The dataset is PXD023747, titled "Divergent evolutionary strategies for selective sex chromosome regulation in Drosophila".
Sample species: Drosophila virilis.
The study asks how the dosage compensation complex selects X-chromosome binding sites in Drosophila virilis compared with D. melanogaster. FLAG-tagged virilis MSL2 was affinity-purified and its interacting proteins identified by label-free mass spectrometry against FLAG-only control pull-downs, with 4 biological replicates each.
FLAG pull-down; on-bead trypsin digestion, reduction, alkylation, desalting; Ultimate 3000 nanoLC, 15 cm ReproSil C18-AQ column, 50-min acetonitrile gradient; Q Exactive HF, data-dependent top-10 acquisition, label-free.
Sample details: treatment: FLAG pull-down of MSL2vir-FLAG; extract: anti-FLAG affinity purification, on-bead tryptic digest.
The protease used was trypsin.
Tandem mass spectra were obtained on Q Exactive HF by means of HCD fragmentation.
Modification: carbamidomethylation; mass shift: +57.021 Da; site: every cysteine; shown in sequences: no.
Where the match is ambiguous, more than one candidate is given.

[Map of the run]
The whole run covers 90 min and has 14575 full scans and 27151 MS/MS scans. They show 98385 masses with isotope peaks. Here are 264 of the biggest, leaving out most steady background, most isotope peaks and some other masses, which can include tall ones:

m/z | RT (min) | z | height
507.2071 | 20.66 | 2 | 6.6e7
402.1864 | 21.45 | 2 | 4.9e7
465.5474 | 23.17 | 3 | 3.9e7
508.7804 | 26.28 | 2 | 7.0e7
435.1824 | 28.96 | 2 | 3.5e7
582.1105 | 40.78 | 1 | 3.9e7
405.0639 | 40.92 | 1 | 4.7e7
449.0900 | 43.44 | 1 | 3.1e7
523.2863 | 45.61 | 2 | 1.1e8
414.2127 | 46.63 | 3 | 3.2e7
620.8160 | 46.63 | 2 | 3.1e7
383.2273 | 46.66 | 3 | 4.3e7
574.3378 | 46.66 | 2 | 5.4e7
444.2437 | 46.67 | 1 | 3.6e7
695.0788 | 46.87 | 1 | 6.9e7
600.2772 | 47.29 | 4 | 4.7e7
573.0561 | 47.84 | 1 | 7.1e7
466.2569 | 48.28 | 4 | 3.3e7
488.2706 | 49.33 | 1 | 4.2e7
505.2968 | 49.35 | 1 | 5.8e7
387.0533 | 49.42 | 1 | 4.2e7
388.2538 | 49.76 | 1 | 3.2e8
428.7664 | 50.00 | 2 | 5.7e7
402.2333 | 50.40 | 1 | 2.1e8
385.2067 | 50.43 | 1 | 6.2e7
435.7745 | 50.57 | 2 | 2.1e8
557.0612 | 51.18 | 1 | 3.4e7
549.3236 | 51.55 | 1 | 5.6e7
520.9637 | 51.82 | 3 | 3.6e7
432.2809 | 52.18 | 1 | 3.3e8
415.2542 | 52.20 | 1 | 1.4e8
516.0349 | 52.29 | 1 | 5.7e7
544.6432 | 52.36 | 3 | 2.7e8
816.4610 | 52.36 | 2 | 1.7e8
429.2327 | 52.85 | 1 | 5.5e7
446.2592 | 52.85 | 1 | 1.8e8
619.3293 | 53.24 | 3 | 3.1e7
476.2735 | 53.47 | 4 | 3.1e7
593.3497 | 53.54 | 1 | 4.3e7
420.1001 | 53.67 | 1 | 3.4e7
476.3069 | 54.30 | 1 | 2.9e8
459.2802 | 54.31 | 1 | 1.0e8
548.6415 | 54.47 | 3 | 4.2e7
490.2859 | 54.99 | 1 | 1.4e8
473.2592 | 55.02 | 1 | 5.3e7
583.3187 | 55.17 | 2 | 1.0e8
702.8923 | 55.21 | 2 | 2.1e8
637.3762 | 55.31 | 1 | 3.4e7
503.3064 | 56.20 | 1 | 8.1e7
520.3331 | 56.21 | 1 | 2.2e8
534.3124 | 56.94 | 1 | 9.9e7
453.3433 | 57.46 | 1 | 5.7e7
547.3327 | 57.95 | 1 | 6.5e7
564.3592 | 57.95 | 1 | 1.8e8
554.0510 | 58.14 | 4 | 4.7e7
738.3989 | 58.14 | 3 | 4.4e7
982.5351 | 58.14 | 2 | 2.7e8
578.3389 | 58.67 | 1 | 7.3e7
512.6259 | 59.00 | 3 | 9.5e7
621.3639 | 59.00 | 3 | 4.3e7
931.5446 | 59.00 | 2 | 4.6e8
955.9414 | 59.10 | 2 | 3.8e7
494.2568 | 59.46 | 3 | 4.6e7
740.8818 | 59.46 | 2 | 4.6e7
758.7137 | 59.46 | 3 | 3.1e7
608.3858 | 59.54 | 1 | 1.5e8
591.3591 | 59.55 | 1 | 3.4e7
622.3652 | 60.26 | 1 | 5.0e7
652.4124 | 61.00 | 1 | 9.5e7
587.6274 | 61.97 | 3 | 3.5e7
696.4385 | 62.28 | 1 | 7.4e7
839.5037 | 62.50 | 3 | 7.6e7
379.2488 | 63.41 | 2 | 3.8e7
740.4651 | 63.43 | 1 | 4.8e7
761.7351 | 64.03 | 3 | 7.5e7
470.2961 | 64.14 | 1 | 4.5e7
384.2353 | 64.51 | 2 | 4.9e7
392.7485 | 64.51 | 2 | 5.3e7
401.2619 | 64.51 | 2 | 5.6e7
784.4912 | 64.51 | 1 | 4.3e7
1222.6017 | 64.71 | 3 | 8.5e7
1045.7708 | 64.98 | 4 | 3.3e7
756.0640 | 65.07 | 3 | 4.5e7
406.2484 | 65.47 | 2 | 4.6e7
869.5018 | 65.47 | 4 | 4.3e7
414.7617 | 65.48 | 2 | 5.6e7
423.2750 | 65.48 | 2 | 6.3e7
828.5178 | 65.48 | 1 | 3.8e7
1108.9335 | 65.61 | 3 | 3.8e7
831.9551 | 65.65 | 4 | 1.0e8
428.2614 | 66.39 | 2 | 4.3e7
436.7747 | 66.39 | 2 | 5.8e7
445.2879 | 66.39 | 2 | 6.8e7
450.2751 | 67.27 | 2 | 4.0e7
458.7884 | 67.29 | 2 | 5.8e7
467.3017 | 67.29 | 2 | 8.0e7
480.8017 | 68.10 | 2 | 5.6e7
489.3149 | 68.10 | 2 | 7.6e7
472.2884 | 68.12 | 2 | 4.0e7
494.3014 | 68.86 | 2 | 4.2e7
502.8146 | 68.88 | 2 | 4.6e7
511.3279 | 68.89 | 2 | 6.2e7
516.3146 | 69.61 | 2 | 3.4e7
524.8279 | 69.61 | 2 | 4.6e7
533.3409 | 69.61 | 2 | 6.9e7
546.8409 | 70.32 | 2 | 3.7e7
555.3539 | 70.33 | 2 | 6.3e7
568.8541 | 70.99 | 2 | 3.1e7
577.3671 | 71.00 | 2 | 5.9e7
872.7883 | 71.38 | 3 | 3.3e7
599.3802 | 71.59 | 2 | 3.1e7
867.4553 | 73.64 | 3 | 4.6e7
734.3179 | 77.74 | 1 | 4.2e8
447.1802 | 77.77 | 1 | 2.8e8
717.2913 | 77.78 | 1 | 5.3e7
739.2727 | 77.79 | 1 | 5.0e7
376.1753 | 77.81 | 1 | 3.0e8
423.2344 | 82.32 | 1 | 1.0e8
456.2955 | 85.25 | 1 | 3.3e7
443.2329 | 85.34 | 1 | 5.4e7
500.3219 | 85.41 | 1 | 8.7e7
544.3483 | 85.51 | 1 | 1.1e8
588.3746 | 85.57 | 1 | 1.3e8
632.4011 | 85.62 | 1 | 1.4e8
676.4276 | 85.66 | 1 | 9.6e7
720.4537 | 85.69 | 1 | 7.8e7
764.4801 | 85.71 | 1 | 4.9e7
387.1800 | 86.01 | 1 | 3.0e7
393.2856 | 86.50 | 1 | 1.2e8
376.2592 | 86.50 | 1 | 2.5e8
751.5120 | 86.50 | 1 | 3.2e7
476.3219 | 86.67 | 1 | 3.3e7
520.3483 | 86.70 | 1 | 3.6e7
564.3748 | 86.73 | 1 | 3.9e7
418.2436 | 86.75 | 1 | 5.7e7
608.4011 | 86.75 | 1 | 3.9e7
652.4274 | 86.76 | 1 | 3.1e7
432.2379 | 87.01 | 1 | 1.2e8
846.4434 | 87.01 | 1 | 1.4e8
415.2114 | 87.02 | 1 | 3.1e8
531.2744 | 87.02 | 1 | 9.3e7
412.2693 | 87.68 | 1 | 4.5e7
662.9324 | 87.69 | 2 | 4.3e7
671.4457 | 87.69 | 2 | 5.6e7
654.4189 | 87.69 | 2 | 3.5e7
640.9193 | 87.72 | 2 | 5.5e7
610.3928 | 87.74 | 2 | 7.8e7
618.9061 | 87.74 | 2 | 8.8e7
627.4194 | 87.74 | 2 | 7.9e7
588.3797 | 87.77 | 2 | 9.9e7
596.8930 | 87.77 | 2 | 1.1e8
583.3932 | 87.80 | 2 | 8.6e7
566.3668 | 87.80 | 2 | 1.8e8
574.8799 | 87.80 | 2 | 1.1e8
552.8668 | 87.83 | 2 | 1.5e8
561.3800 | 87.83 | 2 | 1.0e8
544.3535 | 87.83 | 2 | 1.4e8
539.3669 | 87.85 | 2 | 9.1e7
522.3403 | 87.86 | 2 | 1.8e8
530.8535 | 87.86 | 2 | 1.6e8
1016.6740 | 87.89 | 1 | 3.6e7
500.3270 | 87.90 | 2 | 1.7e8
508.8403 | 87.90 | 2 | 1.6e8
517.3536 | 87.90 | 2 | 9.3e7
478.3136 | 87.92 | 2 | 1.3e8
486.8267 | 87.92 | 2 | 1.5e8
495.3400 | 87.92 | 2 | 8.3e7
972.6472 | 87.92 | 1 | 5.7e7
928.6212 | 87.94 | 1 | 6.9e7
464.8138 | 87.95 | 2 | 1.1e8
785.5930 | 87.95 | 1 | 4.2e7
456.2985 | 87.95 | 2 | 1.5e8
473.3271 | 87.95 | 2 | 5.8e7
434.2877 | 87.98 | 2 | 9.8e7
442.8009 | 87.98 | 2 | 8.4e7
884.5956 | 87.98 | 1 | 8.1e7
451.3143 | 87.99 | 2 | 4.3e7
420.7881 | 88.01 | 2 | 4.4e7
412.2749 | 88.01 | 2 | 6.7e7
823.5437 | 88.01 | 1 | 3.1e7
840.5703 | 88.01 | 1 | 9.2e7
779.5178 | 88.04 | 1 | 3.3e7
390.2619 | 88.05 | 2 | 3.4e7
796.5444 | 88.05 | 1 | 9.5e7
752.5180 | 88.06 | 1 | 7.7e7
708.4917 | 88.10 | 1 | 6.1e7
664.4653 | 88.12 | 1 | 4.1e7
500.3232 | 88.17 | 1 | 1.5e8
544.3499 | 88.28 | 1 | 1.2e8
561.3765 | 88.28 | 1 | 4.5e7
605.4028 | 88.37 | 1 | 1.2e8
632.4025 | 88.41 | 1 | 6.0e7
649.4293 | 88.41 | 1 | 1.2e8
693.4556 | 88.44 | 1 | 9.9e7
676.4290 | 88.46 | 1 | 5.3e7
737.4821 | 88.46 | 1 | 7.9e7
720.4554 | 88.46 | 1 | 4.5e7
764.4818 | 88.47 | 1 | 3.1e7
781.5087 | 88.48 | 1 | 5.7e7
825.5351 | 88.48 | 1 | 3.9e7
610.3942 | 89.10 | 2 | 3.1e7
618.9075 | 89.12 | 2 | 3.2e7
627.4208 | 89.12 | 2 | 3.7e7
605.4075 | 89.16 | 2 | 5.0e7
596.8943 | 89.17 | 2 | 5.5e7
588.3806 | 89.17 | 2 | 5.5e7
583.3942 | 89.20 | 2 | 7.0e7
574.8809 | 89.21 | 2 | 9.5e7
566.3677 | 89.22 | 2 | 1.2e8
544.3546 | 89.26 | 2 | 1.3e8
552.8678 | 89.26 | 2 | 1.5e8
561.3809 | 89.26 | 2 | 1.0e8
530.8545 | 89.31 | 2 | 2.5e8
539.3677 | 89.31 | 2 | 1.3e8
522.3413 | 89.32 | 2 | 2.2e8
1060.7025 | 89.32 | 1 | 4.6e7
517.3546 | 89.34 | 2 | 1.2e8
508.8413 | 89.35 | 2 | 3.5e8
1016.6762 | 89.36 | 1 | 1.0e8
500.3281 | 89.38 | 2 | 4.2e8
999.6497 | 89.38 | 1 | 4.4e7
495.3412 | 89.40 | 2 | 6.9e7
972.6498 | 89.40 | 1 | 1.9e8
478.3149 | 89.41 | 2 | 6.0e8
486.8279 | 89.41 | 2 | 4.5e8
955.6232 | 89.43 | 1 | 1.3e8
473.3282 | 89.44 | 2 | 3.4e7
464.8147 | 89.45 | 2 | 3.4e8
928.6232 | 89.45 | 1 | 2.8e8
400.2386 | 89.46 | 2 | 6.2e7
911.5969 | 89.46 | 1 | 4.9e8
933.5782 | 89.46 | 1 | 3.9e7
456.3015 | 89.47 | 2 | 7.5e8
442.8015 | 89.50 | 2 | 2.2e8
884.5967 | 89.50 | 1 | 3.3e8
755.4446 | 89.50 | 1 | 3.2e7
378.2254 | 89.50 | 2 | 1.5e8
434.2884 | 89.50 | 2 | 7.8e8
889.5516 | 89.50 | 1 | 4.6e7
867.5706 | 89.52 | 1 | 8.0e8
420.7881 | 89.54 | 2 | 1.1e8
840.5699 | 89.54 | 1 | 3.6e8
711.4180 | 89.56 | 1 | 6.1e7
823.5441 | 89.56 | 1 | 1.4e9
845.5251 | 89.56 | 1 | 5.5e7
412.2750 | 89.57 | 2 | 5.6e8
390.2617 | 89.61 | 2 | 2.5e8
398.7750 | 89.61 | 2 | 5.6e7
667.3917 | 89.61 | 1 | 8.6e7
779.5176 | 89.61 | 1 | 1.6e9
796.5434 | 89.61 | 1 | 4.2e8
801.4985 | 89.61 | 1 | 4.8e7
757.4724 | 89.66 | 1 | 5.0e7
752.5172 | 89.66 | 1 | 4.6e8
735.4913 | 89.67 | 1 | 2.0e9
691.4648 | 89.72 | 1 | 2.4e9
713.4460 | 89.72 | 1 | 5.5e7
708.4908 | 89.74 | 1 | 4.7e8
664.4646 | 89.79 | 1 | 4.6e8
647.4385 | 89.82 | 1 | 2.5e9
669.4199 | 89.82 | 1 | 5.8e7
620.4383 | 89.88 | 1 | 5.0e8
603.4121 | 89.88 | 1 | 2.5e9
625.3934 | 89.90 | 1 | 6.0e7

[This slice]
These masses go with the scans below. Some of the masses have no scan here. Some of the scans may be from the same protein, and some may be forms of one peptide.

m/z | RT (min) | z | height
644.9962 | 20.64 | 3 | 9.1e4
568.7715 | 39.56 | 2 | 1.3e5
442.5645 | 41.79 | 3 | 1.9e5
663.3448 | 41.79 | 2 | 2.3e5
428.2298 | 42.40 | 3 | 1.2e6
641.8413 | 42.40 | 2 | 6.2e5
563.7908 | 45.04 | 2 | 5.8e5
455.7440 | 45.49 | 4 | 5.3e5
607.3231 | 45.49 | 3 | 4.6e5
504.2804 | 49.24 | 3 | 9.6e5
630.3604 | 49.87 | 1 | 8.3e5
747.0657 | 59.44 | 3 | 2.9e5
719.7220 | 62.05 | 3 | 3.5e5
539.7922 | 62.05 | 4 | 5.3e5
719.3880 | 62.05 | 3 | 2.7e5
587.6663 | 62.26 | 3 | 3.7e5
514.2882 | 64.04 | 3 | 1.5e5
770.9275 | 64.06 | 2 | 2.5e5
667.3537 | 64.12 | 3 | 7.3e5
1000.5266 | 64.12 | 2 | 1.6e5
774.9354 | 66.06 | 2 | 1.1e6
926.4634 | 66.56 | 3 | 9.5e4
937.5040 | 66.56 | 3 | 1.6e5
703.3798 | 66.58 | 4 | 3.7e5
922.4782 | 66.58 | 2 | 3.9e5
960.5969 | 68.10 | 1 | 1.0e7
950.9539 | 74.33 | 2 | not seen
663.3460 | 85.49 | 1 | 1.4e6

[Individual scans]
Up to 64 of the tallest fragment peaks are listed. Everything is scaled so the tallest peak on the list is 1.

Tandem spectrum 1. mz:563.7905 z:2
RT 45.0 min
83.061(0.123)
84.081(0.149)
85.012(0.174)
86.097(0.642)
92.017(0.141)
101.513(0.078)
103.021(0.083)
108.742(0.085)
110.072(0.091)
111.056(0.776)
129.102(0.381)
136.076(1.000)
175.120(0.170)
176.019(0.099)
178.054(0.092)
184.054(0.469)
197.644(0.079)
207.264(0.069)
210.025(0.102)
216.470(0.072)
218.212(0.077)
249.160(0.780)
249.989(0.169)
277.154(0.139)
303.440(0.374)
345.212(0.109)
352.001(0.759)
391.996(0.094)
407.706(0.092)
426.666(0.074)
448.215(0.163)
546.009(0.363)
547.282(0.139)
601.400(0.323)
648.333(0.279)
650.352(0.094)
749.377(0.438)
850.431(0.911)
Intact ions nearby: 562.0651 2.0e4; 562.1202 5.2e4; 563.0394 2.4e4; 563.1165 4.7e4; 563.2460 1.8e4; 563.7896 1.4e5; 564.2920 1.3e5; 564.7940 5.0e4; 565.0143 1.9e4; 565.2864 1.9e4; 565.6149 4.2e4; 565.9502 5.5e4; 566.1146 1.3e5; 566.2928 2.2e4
Fragment annotation: imm. L/I at 86.10 | imm. Y at 136.08 | y(1) at 175.12 | a(2) at 249.16 | b(2) at 277.15 | y(4) at 448.22 | y(5) at 547.28 | y(6) at 648.33 | y(7) at 749.38 | y(8) at 850.43
Leading candidate: LYTTTVSGER
Estimated probability: 0.99
Alternative assignments: n/a

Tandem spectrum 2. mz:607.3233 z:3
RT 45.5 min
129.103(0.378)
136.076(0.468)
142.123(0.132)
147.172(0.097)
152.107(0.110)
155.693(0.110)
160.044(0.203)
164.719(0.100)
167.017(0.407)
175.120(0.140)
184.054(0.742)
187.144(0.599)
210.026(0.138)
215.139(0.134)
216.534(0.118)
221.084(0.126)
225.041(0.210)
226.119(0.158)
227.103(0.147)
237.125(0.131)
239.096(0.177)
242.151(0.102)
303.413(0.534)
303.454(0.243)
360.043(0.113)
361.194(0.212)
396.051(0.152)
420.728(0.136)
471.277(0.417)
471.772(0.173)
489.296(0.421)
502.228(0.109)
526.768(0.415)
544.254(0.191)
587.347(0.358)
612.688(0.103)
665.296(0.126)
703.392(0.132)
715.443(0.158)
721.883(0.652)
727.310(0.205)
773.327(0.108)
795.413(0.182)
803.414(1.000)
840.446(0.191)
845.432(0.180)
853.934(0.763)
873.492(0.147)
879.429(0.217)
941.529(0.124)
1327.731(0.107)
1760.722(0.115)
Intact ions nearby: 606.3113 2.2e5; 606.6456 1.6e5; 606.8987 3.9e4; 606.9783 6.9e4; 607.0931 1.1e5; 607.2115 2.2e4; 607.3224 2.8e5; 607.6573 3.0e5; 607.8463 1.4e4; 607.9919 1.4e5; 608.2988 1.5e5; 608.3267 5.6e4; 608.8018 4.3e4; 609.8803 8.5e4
Fragment annotation: y(1)-H2O at 129.10 | imm. Y at 136.08 | a(2) at 187.14 | b(2) at 215.14 | int. PE at 227.10 | int. LQ at 242.15 | y(8)^2 at 471.28 | int. TERD at 502.23 | b(9)-H2O^2 at 544.25 | y(5) at 587.35 | y(6) at 715.44 | y(12)^2 at 721.88 | y(13)^2 at 803.41 | y(14)-NH3^2 at 845.43 | y(14)^2 at 853.93 | b(7) at 879.43 | y(8) at 941.53
Leading candidate: LTYTERDPEKLQQAK
Estimated probability: 0.90
Alternative assignments: n/a

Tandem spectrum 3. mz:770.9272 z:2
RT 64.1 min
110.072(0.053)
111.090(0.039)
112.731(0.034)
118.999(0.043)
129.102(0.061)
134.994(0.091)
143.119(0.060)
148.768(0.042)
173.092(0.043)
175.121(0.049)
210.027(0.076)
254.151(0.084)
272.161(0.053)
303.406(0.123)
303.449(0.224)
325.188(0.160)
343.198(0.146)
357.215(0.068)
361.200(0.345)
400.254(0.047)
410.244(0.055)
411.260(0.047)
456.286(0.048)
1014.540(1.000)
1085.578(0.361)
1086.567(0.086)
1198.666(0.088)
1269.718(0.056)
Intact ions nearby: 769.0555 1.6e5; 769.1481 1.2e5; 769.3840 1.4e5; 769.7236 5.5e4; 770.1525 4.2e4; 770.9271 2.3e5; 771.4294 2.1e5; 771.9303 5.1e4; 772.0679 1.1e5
Fragment annotation: a(2) at 143.12 | int. TA at 173.09 | y(1) at 175.12 | b(3)-H2O at 254.15 | b(3) at 272.16 | b(4)-H2O at 325.19 | b(4) at 343.20 | int. TALA at 357.22 | y(2) at 361.20 | b(5) at 456.29 | y(9) at 1014.54 | y(10) at 1085.58 | y(11) at 1198.67 | y(12) at 1269.72
Leading candidate: AVTALAPVVTAADWR
Estimated probability: 0.90
Alternative assignments: n/a

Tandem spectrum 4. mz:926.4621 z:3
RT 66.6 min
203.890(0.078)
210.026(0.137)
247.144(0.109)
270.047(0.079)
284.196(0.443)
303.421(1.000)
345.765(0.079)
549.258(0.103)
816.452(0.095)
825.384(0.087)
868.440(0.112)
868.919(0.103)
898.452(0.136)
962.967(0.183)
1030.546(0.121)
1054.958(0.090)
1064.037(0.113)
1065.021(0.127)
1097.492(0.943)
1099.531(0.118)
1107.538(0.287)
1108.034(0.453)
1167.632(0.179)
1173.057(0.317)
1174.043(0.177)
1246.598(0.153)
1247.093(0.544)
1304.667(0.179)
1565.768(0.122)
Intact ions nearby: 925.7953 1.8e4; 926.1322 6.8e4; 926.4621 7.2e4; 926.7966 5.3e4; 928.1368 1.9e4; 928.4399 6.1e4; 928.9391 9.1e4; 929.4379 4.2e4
Fragment annotation: b(3) at 284.20 | y(7) at 816.45 | y(15)^2 at 898.45 | y(16)^2 at 962.97 | y(9) at 1030.55 | y(18)^2 at 1064.04 | y(19)^2 at 1107.54 | y(19)^2+i at 1108.03 | y(10) at 1167.63 | y(20)^2 at 1173.06 | y(21)^2 at 1246.60 | y(21)^2+i at 1247.09 | y(11) at 1304.67 | y(13) at 1565.77
Leading candidate: AIVFMSTTEMVNFHHDVLNEALTR at M+2
Estimated probability: 0.90
Alternative assignments: n/a

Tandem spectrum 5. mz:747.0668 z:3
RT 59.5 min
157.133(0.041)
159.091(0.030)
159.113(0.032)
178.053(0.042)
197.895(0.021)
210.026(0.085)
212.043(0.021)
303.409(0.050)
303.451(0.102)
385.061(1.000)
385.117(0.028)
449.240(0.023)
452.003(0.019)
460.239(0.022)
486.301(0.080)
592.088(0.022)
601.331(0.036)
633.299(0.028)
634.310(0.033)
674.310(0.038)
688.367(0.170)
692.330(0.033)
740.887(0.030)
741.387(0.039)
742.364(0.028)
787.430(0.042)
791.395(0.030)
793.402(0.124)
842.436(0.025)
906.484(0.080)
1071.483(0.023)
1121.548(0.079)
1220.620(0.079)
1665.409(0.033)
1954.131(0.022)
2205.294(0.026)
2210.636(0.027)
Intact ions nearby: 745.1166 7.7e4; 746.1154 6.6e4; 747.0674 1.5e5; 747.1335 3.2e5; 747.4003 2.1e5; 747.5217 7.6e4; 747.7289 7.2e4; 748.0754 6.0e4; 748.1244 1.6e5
Fragment annotation: a(2) at 157.13 | y(5) at 449.24 | y(7)-H2O at 688.37 | precursor-NH3^3 at 741.39 | y(8) at 793.40 | y(16)^2 at 842.44 | y(9) at 906.48 | b(10) at 1121.55 | b(11) at 1220.62
Leading candidate: ALIEEHELGEVLLSEKSSGAK
Estimated probability: 0.90
Alternative assignments: n/a

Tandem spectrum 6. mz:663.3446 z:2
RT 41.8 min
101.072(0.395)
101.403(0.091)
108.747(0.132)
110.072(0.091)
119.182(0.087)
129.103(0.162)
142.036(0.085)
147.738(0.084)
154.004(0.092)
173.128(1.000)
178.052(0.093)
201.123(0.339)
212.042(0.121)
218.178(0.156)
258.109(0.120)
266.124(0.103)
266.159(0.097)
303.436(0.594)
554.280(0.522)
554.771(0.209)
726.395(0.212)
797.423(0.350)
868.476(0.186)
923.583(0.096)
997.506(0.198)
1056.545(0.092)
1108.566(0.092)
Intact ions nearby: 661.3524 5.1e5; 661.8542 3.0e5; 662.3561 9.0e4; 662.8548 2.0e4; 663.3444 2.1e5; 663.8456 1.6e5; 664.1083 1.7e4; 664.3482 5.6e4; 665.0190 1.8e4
Fragment annotation: imm. Q at 101.07 | imm. H at 110.07 | y(1)-H2O at 129.10 | a(2) at 173.13 | b(2) at 201.12 | int. QE at 258.11 | int. QH at 266.12 | y(2)-H2O at 266.16 | y(10)-H2O^2 at 554.28 | y(10)-NH3^2 at 554.77 | y(6) at 726.40 | y(7) at 797.42 | y(8) at 868.48 | y(9) at 997.51
Leading candidate: TVQEAASNLQHK
Estimated probability: 0.90
Alternative assignments: n/a

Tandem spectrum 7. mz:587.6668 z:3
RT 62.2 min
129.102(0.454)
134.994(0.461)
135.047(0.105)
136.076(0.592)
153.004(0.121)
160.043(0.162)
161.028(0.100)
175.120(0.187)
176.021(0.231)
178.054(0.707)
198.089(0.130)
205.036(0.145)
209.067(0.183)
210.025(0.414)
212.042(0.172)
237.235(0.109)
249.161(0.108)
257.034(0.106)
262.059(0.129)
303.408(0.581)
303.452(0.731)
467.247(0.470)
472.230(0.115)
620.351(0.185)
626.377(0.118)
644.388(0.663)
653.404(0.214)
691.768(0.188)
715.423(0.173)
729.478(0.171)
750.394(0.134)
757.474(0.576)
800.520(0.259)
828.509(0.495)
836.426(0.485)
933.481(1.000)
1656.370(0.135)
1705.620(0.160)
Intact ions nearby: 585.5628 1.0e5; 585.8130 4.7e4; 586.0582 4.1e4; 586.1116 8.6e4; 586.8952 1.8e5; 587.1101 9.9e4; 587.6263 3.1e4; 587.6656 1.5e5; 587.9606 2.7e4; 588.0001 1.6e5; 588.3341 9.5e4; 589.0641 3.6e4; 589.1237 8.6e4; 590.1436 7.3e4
Fragment annotation: y(1) at 175.12 | b(5)^2 at 249.16 | y(8)^2 at 467.25 | y(5) at 620.35 | b(6)-H2O at 626.38 | b(6) at 644.39 | a(7) at 729.48 | b(7) at 757.47 | a(8) at 800.52 | b(8) at 828.51 | y(7) at 836.43 | y(8) at 933.48
Leading candidate: GRAVLFLAPSEAQFVR
Estimated probability: 0.90
Alternative assignments: n/a

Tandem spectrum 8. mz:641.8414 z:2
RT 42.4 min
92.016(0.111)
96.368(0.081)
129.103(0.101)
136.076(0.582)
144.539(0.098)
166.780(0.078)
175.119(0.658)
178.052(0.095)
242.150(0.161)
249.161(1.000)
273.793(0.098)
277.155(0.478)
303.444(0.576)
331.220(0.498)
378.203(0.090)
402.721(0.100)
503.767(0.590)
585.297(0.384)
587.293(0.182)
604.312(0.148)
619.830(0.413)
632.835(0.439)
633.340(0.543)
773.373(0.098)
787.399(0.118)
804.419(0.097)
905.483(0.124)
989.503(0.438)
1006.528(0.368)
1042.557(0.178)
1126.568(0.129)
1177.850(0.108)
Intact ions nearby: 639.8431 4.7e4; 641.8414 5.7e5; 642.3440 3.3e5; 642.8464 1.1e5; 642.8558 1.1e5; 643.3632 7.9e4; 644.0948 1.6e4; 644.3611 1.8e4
Compared with scan 1, the neutral mass is about 156.10 Da heavier. Shared peaks include that scan's b(2) and y(1). Shifted by that mass: scan 1's y(4) to 604.31 (y(5) here), y(7) to 905.48 (y(8) here), y(8) to 1006.53 (y(9) here).
Fragment annotation: imm. Y at 136.08 | y(1) at 175.12 | a(2) at 249.16 | b(2) at 277.16 | y(2) at 331.22 | b(3) at 378.20 | y(7)^2 at 402.72 | y(9)^2 at 503.77 | y(10)^2 at 585.30 | y(5)-NH3 at 587.29 | y(5) at 604.31 | precursor-H2O^2 at 632.84 | precursor-H2O^2+i at 633.34 | y(7)-NH3 at 787.40 | y(8) at 905.48 | y(9)-NH3 at 989.50 | y(9) at 1006.53
Leading candidate: LYTTTVSGERR
Estimated probability: 0.99
Alternative assignments: n/a

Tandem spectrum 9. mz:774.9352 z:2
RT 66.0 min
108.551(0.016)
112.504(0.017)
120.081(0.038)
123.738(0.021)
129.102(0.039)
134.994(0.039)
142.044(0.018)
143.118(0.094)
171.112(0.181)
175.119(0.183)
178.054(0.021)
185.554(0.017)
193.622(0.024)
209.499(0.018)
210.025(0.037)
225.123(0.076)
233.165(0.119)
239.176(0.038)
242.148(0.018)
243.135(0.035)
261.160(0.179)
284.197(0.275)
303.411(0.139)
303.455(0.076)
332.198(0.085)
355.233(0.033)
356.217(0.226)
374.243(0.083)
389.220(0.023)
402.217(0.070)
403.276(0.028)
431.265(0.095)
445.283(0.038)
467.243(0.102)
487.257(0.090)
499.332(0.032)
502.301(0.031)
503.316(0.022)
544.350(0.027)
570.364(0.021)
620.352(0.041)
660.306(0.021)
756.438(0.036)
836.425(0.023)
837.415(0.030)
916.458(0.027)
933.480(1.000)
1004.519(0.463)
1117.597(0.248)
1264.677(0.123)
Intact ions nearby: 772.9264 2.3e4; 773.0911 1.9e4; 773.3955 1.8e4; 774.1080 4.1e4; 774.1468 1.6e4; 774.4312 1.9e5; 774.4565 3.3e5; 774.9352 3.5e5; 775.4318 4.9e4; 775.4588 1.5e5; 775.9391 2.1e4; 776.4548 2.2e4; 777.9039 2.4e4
Fragment annotation: imm. F at 120.08 | a(2) at 143.12 | b(2) at 171.11 | y(1) at 175.12 | int. LF-CO at 233.17 | int. LF at 261.16 | b(3) at 284.20 | int. FLA at 332.20 | int. LFL at 374.24 | b(4) at 431.27 | int. LFLA at 445.28 | y(8)^2 at 467.24 | b(5) at 544.35 | y(5) at 620.35 | y(7) at 836.43 | y(8)-NH3 at 916.46 | y(8) at 933.48 | y(9) at 1004.52 | y(10) at 1117.60 | y(11) at 1264.68
Leading candidate: AVLFLAPSEAQFVR at M+1
Estimated probability: 0.99
Alternative assignments: n/a

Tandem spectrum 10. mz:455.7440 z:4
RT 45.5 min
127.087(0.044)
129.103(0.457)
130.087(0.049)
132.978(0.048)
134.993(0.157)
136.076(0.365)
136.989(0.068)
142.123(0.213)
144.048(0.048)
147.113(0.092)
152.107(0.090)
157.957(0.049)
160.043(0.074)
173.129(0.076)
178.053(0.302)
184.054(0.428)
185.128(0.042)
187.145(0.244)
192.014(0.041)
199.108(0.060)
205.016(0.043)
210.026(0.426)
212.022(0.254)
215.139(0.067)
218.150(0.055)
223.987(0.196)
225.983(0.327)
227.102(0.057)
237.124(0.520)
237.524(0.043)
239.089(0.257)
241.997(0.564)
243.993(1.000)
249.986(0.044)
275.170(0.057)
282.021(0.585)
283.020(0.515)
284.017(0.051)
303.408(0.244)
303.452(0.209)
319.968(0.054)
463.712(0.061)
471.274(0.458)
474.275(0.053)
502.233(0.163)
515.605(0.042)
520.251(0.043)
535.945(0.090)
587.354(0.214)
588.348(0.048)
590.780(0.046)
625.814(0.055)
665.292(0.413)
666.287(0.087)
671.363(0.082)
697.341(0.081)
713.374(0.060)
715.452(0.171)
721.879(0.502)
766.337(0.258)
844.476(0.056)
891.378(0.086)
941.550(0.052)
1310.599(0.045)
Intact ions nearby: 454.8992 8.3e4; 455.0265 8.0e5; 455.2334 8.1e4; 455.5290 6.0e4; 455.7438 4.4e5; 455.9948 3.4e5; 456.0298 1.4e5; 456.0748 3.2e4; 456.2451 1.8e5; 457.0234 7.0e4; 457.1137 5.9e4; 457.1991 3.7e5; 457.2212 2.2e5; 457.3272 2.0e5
Same neutral mass as scan 2, at another charge and at about the same time. The peaks in common include scan 2's b(2), y(5), y(6), y(8), y(8)^2 and y(12)^2.
Fragment annotation: y(1)-H2O at 129.10 | y(1)-NH3 at 130.09 | imm. Y at 136.08 | y(1) at 147.11 | a(2) at 187.15 | b(2) at 215.14 | y(2) at 218.15 | y(8)^2 at 471.27 | y(4) at 474.28 | y(13)^3 at 535.95 | y(5) at 587.35 | y(11)^2 at 671.36 | y(12)-NH3^2 at 713.37 | y(6) at 715.45 | y(12)^2 at 721.88 | y(7) at 844.48 | y(8) at 941.55
Leading candidate: LTYTERDPEKLQQAK
Estimated probability: 0.99
Alternative assignments: n/a

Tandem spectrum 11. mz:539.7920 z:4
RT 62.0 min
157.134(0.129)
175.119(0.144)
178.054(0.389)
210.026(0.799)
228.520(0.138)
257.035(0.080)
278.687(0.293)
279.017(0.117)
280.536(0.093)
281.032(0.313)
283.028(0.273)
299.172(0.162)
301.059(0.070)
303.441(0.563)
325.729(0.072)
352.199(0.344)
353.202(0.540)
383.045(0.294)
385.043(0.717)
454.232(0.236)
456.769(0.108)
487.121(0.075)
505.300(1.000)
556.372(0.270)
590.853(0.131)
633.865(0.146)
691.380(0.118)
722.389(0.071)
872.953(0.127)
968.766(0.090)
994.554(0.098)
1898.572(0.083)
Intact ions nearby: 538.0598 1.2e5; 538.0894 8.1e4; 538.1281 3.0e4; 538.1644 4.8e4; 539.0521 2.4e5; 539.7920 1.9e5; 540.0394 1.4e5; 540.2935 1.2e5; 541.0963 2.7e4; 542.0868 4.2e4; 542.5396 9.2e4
Fragment annotation: a(2) at 157.13 | y(1) at 175.12 | y(4)^2 at 278.69 | b(3) at 299.17 | int. PAIGD at 454.23 | y(8)^2 at 456.77 | y(9)^2 at 505.30 | y(4) at 556.37 | y(12)^2 at 633.87 | y(13)^2 at 691.38 | y(16)^2 at 872.95
Leading candidate: ALNISEFDSGLPAIGDPKRR
Estimated probability: 0.90
Alternative assignments: n/a

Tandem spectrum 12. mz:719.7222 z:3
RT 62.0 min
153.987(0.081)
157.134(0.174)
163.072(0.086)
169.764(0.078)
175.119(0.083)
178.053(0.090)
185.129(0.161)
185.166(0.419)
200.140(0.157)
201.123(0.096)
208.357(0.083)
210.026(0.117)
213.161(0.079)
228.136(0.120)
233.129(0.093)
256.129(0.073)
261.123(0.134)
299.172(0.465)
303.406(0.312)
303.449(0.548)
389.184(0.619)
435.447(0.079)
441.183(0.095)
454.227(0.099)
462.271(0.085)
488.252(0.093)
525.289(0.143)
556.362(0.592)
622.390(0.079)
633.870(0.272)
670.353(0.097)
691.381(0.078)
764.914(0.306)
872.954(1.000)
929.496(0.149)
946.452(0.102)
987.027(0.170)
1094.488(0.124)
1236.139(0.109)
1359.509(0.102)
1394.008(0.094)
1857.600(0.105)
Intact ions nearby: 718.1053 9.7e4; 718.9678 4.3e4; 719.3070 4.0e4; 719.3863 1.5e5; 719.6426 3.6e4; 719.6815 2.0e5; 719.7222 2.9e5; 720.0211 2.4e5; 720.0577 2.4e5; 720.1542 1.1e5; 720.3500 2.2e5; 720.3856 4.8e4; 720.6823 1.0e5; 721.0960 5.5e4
Fragment annotation: a(2) at 157.13 | y(1) at 175.12 | b(2) at 185.13 | int. LN-CO at 200.14 | int. IS at 201.12 | int. LN at 228.14 | b(3) at 299.17 | int. PAIGD at 454.23 | y(4) at 556.36 | y(12)^2 at 633.87 | y(13)^2 at 691.38 | y(14)^2 at 764.91 | y(16)^2 at 872.95 | y(17)^2 at 929.50
Leading candidate: ALNISEFDSGLPAIGDPKRR at M+1
Estimated probability: 0.90
Alternative assignments: n/a

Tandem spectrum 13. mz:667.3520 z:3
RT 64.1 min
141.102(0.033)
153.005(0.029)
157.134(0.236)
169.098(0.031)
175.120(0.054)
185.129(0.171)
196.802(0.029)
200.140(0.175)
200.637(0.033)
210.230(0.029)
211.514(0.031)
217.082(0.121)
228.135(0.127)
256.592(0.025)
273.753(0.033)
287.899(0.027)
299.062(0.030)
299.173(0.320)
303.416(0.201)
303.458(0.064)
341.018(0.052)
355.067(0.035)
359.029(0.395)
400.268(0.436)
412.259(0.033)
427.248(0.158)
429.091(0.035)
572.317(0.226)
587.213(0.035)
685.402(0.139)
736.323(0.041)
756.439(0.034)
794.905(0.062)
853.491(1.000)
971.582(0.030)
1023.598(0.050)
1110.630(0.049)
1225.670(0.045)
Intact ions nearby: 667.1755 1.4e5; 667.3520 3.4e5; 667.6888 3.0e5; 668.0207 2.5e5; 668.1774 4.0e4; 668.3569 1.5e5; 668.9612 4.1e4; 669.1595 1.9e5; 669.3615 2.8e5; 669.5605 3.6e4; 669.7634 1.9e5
Relative to scan 11, this peptide measures about 156.10 Da lighter. Shared peaks include that scan's b(3) and y(1). Moved by the same mass, divided by the ion's charge: that scan's y(4) to 400.27 (y(3) here), y(4)^2 to 200.64 (y(3)^2 here), y(9)^2 to 427.25 (y(8)^2 here), y(16)^2 to 794.91 (y(15)^2 here).
Fragment annotation: int. PA-CO at 141.10 | a(2) at 157.13 | int. PA at 169.10 | y(1) at 175.12 | b(2) at 185.13 | int. LN-CO at 200.14 | y(3)^2 at 200.64 | int. SE at 217.08 | int. LN at 228.14 | b(3) at 299.17 | y(3) at 400.27 | b(4) at 412.26 | y(8)^2 at 427.25 | y(5) at 572.32 | y(6) at 685.40 | y(7) at 756.44 | y(15)^2 at 794.91 | y(8) at 853.49 | y(10) at 1023.60 | y(11) at 1110.63
Leading candidate: ALNISEFDSGLPAIGDPKR
Estimated probability: 0.99
Alternative assignments: n/a

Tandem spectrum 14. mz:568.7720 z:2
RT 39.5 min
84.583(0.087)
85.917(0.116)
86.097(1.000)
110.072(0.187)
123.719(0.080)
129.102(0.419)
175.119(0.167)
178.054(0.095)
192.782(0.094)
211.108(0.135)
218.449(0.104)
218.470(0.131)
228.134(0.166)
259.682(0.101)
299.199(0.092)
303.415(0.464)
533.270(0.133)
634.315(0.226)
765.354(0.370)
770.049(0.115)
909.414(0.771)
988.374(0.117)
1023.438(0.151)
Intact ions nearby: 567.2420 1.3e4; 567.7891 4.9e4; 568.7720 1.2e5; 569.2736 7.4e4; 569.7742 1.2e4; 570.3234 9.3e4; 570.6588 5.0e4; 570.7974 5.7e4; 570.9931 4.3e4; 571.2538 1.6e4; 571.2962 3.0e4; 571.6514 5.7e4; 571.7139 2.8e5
Fragment annotation: imm. L/I at 86.10 | y(1) at 175.12 | b(2)-NH3 at 211.11 | b(2) at 228.13 | y(4) at 533.27 | y(5) at 634.32 | y(6) at 765.35 | y(8) at 909.41
Leading candidate: LNGSMTQTER
Estimated probability: 0.99
Alternative assignments: n/a

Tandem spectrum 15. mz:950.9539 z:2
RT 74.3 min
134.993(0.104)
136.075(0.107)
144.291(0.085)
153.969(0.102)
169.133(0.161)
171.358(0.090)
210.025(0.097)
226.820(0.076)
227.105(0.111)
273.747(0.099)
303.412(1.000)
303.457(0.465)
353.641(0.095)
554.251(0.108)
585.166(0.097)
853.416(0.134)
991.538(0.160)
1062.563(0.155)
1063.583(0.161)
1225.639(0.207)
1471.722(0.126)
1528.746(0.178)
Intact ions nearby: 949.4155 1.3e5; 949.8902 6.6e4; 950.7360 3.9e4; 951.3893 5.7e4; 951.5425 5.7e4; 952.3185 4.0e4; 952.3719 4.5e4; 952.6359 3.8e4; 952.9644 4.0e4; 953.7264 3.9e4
Fragment annotation: imm. Y at 136.08 | y(8) at 991.54 | y(9) at 1062.56 | y(10) at 1225.64 | y(12) at 1471.72 | y(13) at 1528.75
Leading candidate: IMQGDMYAYLQALMPR
Estimated probability: 0.90
Alternative assignments: n/a

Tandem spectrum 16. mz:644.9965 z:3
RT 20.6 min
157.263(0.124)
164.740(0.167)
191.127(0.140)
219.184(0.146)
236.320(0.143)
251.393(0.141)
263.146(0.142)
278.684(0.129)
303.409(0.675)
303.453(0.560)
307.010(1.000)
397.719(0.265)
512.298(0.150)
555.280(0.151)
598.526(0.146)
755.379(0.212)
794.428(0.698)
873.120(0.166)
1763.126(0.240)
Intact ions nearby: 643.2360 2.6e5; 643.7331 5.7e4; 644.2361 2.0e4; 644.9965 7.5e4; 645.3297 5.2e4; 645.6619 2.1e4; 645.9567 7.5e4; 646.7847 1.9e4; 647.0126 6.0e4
Fragment annotation: y(7)^2 at 397.72 | b(4) at 512.30 | b(6) at 755.38 | y(7) at 794.43
Leading candidate: RQVQDQQQQPGAEHRK
Estimated probability: 0.60
Alternative assignments: n/a

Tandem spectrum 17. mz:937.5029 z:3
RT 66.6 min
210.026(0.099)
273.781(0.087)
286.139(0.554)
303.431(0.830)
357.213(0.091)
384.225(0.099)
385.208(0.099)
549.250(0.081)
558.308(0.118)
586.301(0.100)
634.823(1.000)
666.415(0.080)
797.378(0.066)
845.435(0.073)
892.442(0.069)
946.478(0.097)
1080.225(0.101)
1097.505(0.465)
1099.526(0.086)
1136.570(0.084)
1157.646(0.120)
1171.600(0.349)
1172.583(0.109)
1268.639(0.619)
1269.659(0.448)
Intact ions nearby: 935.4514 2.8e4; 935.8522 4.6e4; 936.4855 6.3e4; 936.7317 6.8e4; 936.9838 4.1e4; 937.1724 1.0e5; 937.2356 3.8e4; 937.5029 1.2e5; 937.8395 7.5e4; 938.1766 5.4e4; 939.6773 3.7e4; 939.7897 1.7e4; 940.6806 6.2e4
Fragment annotation: b(3) at 286.14 | a(4) at 357.21 | b(4) at 385.21 | y(4) at 558.31 | y(10)^2 at 586.30 | y(11)^2 at 634.82 | int. PDIKLV at 666.42 | y(7) at 845.44 | y(8) at 946.48 | y(10) at 1171.60 | y(11) at 1268.64
Leading candidate: GIDVPDIKLVVQYTPPQTTADFVHR at M+1
Estimated probability: 0.90
Alternative assignments: n/a

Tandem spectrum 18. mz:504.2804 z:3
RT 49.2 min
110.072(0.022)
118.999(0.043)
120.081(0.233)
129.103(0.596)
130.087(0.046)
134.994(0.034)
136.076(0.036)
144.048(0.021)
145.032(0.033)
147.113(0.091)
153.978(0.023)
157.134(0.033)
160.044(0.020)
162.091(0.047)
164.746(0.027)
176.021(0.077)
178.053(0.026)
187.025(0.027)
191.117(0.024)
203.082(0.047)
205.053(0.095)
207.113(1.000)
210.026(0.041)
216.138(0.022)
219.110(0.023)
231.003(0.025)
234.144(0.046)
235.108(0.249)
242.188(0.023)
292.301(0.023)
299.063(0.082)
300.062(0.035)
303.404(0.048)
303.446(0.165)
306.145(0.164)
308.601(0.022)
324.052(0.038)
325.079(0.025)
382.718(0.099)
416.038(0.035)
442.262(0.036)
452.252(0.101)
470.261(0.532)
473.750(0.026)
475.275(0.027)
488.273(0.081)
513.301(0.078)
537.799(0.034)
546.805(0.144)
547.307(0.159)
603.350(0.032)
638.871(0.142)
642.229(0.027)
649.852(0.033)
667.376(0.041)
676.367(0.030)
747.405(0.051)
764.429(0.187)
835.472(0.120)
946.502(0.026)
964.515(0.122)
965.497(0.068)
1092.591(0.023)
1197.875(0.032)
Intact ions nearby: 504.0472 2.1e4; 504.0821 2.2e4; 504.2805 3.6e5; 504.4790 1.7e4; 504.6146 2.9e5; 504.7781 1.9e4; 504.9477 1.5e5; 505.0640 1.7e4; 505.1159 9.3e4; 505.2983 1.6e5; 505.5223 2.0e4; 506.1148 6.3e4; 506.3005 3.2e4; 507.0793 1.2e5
Fragment annotation: imm. F at 120.08 | y(1)-H2O at 129.10 | y(1)-NH3 at 130.09 | y(1) at 147.11 | a(2) at 207.11 | y(2)-H2O at 216.14 | y(2) at 234.14 | b(2) at 235.11 | int. LK at 242.19 | b(3) at 306.15 | y(7)^2 at 382.72 | y(4) at 452.25 | y(9)-H2O^2 at 473.75 | y(10)-H2O^2 at 537.80 | y(10)^2 at 546.81 | y(10)^2+i at 547.31 | y(11)^2 at 603.35 | y(12)^2 at 638.87 | y(6) at 667.38 | b(6) at 676.37 | b(7) at 747.41 | y(7) at 764.43 | y(8) at 835.47 | y(9)-H2O at 946.50 | y(9) at 964.52 | y(10) at 1092.59
Leading candidate: SFALKEAPSKFASK
Estimated probability: 0.99
Alternative assignments: n/a

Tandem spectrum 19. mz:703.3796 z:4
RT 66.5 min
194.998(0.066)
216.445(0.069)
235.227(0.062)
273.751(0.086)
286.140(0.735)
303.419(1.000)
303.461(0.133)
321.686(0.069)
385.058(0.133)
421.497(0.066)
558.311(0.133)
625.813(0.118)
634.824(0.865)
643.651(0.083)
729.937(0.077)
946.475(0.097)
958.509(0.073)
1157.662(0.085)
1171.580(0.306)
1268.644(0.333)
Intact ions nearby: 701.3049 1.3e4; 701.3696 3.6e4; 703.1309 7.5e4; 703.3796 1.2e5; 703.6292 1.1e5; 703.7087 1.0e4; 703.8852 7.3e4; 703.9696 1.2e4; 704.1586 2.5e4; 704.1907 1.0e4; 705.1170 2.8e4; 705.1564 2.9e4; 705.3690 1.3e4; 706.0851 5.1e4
Fragment annotation: b(3) at 286.14 | y(4) at 558.31 | y(11)-H2O^2 at 625.81 | y(11)^2 at 634.82 | y(8) at 946.48 | y(10) at 1171.58 | y(11) at 1268.64
Leading candidate: GIDVPDIKLVVQYTPPQTTADFVHR at M+1
Estimated probability: 0.60
Alternative assignments: n/a

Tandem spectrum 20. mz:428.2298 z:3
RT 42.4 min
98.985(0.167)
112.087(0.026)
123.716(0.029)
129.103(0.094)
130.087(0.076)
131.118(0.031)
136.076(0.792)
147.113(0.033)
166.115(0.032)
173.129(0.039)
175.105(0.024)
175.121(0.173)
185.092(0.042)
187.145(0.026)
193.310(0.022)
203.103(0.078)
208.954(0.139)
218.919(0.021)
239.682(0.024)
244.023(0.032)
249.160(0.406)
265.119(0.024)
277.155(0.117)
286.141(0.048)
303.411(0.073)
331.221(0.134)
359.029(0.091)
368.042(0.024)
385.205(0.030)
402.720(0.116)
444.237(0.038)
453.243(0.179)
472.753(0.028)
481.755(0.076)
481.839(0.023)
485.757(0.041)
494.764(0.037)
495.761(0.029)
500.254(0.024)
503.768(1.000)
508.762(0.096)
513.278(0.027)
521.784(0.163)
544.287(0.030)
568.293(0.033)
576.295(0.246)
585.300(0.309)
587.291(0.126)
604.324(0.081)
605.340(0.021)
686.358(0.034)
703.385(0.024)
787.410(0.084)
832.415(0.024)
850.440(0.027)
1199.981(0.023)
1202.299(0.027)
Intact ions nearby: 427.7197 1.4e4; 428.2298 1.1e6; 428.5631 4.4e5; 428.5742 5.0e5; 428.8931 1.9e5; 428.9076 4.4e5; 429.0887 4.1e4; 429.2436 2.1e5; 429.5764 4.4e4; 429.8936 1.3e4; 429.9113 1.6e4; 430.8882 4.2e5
Same neutral mass as scan 8, at another charge and at about the same time. Shared peaks include scan 8's b(2), y(1), y(2), y(7)^2, y(9)^2 and y(10)^2.
Fragment annotation: imm. R-NH3 at 112.09 | imm. Y at 136.08 | y(2)^2 at 166.12 | y(1) at 175.12 | int. TT-H2O at 185.09 | int. TT at 203.10 | a(2) at 249.16 | int. YT at 265.12 | b(2) at 277.16 | y(2) at 331.22 | y(7)^2 at 402.72 | y(8)-H2O^2 at 444.24 | y(8)^2 at 453.24 | y(9)-H2O^2 at 494.76 | y(4)-NH3 at 500.25 | y(9)^2 at 503.77 | y(10)-H2O^2 at 576.30 | y(10)^2 at 585.30 | y(5)-NH3 at 587.29 | y(6)-NH3 at 686.36 | y(6) at 703.39 | y(7)-NH3 at 787.41
Leading candidate: LYTTTVSGERR
Estimated probability: 0.99
Alternative assignments: n/a

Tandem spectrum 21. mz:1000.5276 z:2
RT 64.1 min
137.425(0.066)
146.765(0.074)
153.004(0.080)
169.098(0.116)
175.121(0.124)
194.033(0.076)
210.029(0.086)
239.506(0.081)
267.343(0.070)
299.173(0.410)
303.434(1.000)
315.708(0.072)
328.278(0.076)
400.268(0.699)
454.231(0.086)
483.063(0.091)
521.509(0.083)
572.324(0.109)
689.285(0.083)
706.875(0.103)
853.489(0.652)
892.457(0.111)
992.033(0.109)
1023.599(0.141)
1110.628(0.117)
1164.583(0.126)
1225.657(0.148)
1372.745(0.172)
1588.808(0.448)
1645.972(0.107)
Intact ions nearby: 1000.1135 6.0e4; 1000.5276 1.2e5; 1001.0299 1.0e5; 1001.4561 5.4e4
Same neutral mass as scan 13, at another charge and at about the same time. Recurring here: scan 13's b(3), y(1), y(3), y(5), y(8), y(10) and y(11).
Fragment annotation: int. PA at 169.10 | y(1) at 175.12 | b(3) at 299.17 | y(3) at 400.27 | int. PAIGD at 454.23 | y(5) at 572.32 | y(8) at 853.49 | y(10) at 1023.60 | y(11) at 1110.63 | y(12) at 1225.66 | y(13) at 1372.75 | y(15) at 1588.81
Leading candidate: ALNISEFDSGLPAIGDPKR
Estimated probability: 0.99
Alternative assignments: n/a

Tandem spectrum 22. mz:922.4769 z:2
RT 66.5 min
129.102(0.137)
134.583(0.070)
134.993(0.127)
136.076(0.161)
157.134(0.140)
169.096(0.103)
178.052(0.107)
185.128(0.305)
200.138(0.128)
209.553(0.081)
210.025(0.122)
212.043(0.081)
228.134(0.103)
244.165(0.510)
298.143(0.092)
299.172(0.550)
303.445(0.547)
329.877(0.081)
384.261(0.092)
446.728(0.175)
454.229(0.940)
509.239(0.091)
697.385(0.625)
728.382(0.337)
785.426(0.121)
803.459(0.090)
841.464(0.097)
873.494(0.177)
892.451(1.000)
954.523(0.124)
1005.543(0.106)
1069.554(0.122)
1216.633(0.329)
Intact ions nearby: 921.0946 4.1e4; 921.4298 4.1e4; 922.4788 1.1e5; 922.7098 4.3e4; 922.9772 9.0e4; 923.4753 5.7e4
Against scan 13, this peptide measures about 156.09 Da lighter. Recurring here: that scan's b(2) and b(3). Shifted by that mass: scan 13's y(3) to 244.17 (y(2) here), y(8) to 697.39 (y(7) here), y(11) to 954.52 (y(10) here).
Fragment annotation: y(1)-H2O at 129.10 | a(2) at 157.13 | b(2) at 185.13 | y(2) at 244.17 | b(3) at 299.17 | int. PAIGD at 454.23 | y(7) at 697.39 | y(10) at 954.52 | y(11) at 1069.55 | y(12) at 1216.63
Leading candidate: ALNISEFDSGLPAIGDPK
Estimated probability: 0.90
Alternative assignments: n/a

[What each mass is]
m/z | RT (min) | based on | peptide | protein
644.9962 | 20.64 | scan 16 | RQVQDQQQQPGAEHRK (uncertain) | ATP-dependent RNA helicase (B4M1G4), if the peptide is right
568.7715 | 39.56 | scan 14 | LNGSMTQTER | ATP-dependent RNA helicase (B4M1G4)
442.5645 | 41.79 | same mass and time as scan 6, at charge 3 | TVQEAASNLQHK | ATP-dependent RNA helicase (B4M1G4)
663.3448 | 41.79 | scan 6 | TVQEAASNLQHK | ATP-dependent RNA helicase (B4M1G4)
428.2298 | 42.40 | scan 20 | LYTTTVSGERR | ATP-dependent RNA helicase (B4M1G4)
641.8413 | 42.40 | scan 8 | LYTTTVSGERR | ATP-dependent RNA helicase (B4M1G4)
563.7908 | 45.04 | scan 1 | LYTTTVSGER | ATP-dependent RNA helicase (B4M1G4)
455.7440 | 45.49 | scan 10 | LTYTERDPEKLQQAK | ATP-dependent RNA helicase (B4M1G4)
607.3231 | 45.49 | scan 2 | LTYTERDPEKLQQAK | ATP-dependent RNA helicase (B4M1G4)
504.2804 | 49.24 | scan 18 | SFALKEAPSKFASK | ATP-dependent RNA helicase (B4M1G4)
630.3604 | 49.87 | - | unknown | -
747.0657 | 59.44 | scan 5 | ALIEEHELGEVLLSEKSSGAK | PUM-HD domain-containing protein (B4MCX2)
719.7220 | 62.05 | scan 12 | ALNISEFDSGLPAIGDPKRR at M+1 | ATP-dependent RNA helicase (B4M1G4)
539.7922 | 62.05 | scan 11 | ALNISEFDSGLPAIGDPKRR | ATP-dependent RNA helicase (B4M1G4)
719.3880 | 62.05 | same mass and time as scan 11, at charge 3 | ALNISEFDSGLPAIGDPKRR | ATP-dependent RNA helicase (B4M1G4)
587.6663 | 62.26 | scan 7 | GRAVLFLAPSEAQFVR | ATP-dependent RNA helicase (B4M1G4)
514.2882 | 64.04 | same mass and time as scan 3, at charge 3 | AVTALAPVVTAADWR | PUM-HD domain-containing protein (B4MCX2)
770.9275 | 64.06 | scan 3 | AVTALAPVVTAADWR | PUM-HD domain-containing protein (B4MCX2)
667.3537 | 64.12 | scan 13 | ALNISEFDSGLPAIGDPKR | ATP-dependent RNA helicase (B4M1G4)
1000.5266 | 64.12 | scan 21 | ALNISEFDSGLPAIGDPKR | ATP-dependent RNA helicase (B4M1G4)
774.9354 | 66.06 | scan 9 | AVLFLAPSEAQFVR at M+1 | ATP-dependent RNA helicase (B4M1G4)
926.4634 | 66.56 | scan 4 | AIVFMSTTEMVNFHHDVLNEALTR at M+2 | ATP-dependent RNA helicase (B4M1G4)
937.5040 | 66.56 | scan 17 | GIDVPDIKLVVQYTPPQTTADFVHR at M+1 | ATP-dependent RNA helicase (B4M1G4)
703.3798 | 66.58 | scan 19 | GIDVPDIKLVVQYTPPQTTADFVHR at M+1 (uncertain) | ATP-dependent RNA helicase (B4M1G4), if the peptide is right
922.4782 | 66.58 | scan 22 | ALNISEFDSGLPAIGDPK | ATP-dependent RNA helicase (B4M1G4)
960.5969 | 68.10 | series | probably a PEG-type polymer or detergent, one of a series with steps of C2H4O | -
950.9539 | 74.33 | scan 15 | IMQGDMYAYLQALMPR | ATP-dependent RNA helicase (B4M1G4)
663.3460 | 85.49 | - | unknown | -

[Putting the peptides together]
- Scans 1, 2, 4, 6, 7, 8, 9, 10, 11, 12, 13, 14, 15, 17, 18, 20, 21 and 22: 14 peptides of ATP-dependent RNA helicase (Dvir\GJ19298, B4M1G4). These scans cover residues 563-586, 622-631, 655-679, 690-705, 714-729, 735-746, 796-809, 822-836, 842-852 and 892-911 of its 914 residues. Scans 16 and 19 may belong here too.
- Scans 3 and 5: 2 peptides of PUM-HD domain-containing protein (Dvir\GJ15324, B4MCX2). These scans cover residues 485-499 and 644-664 of its 672 residues.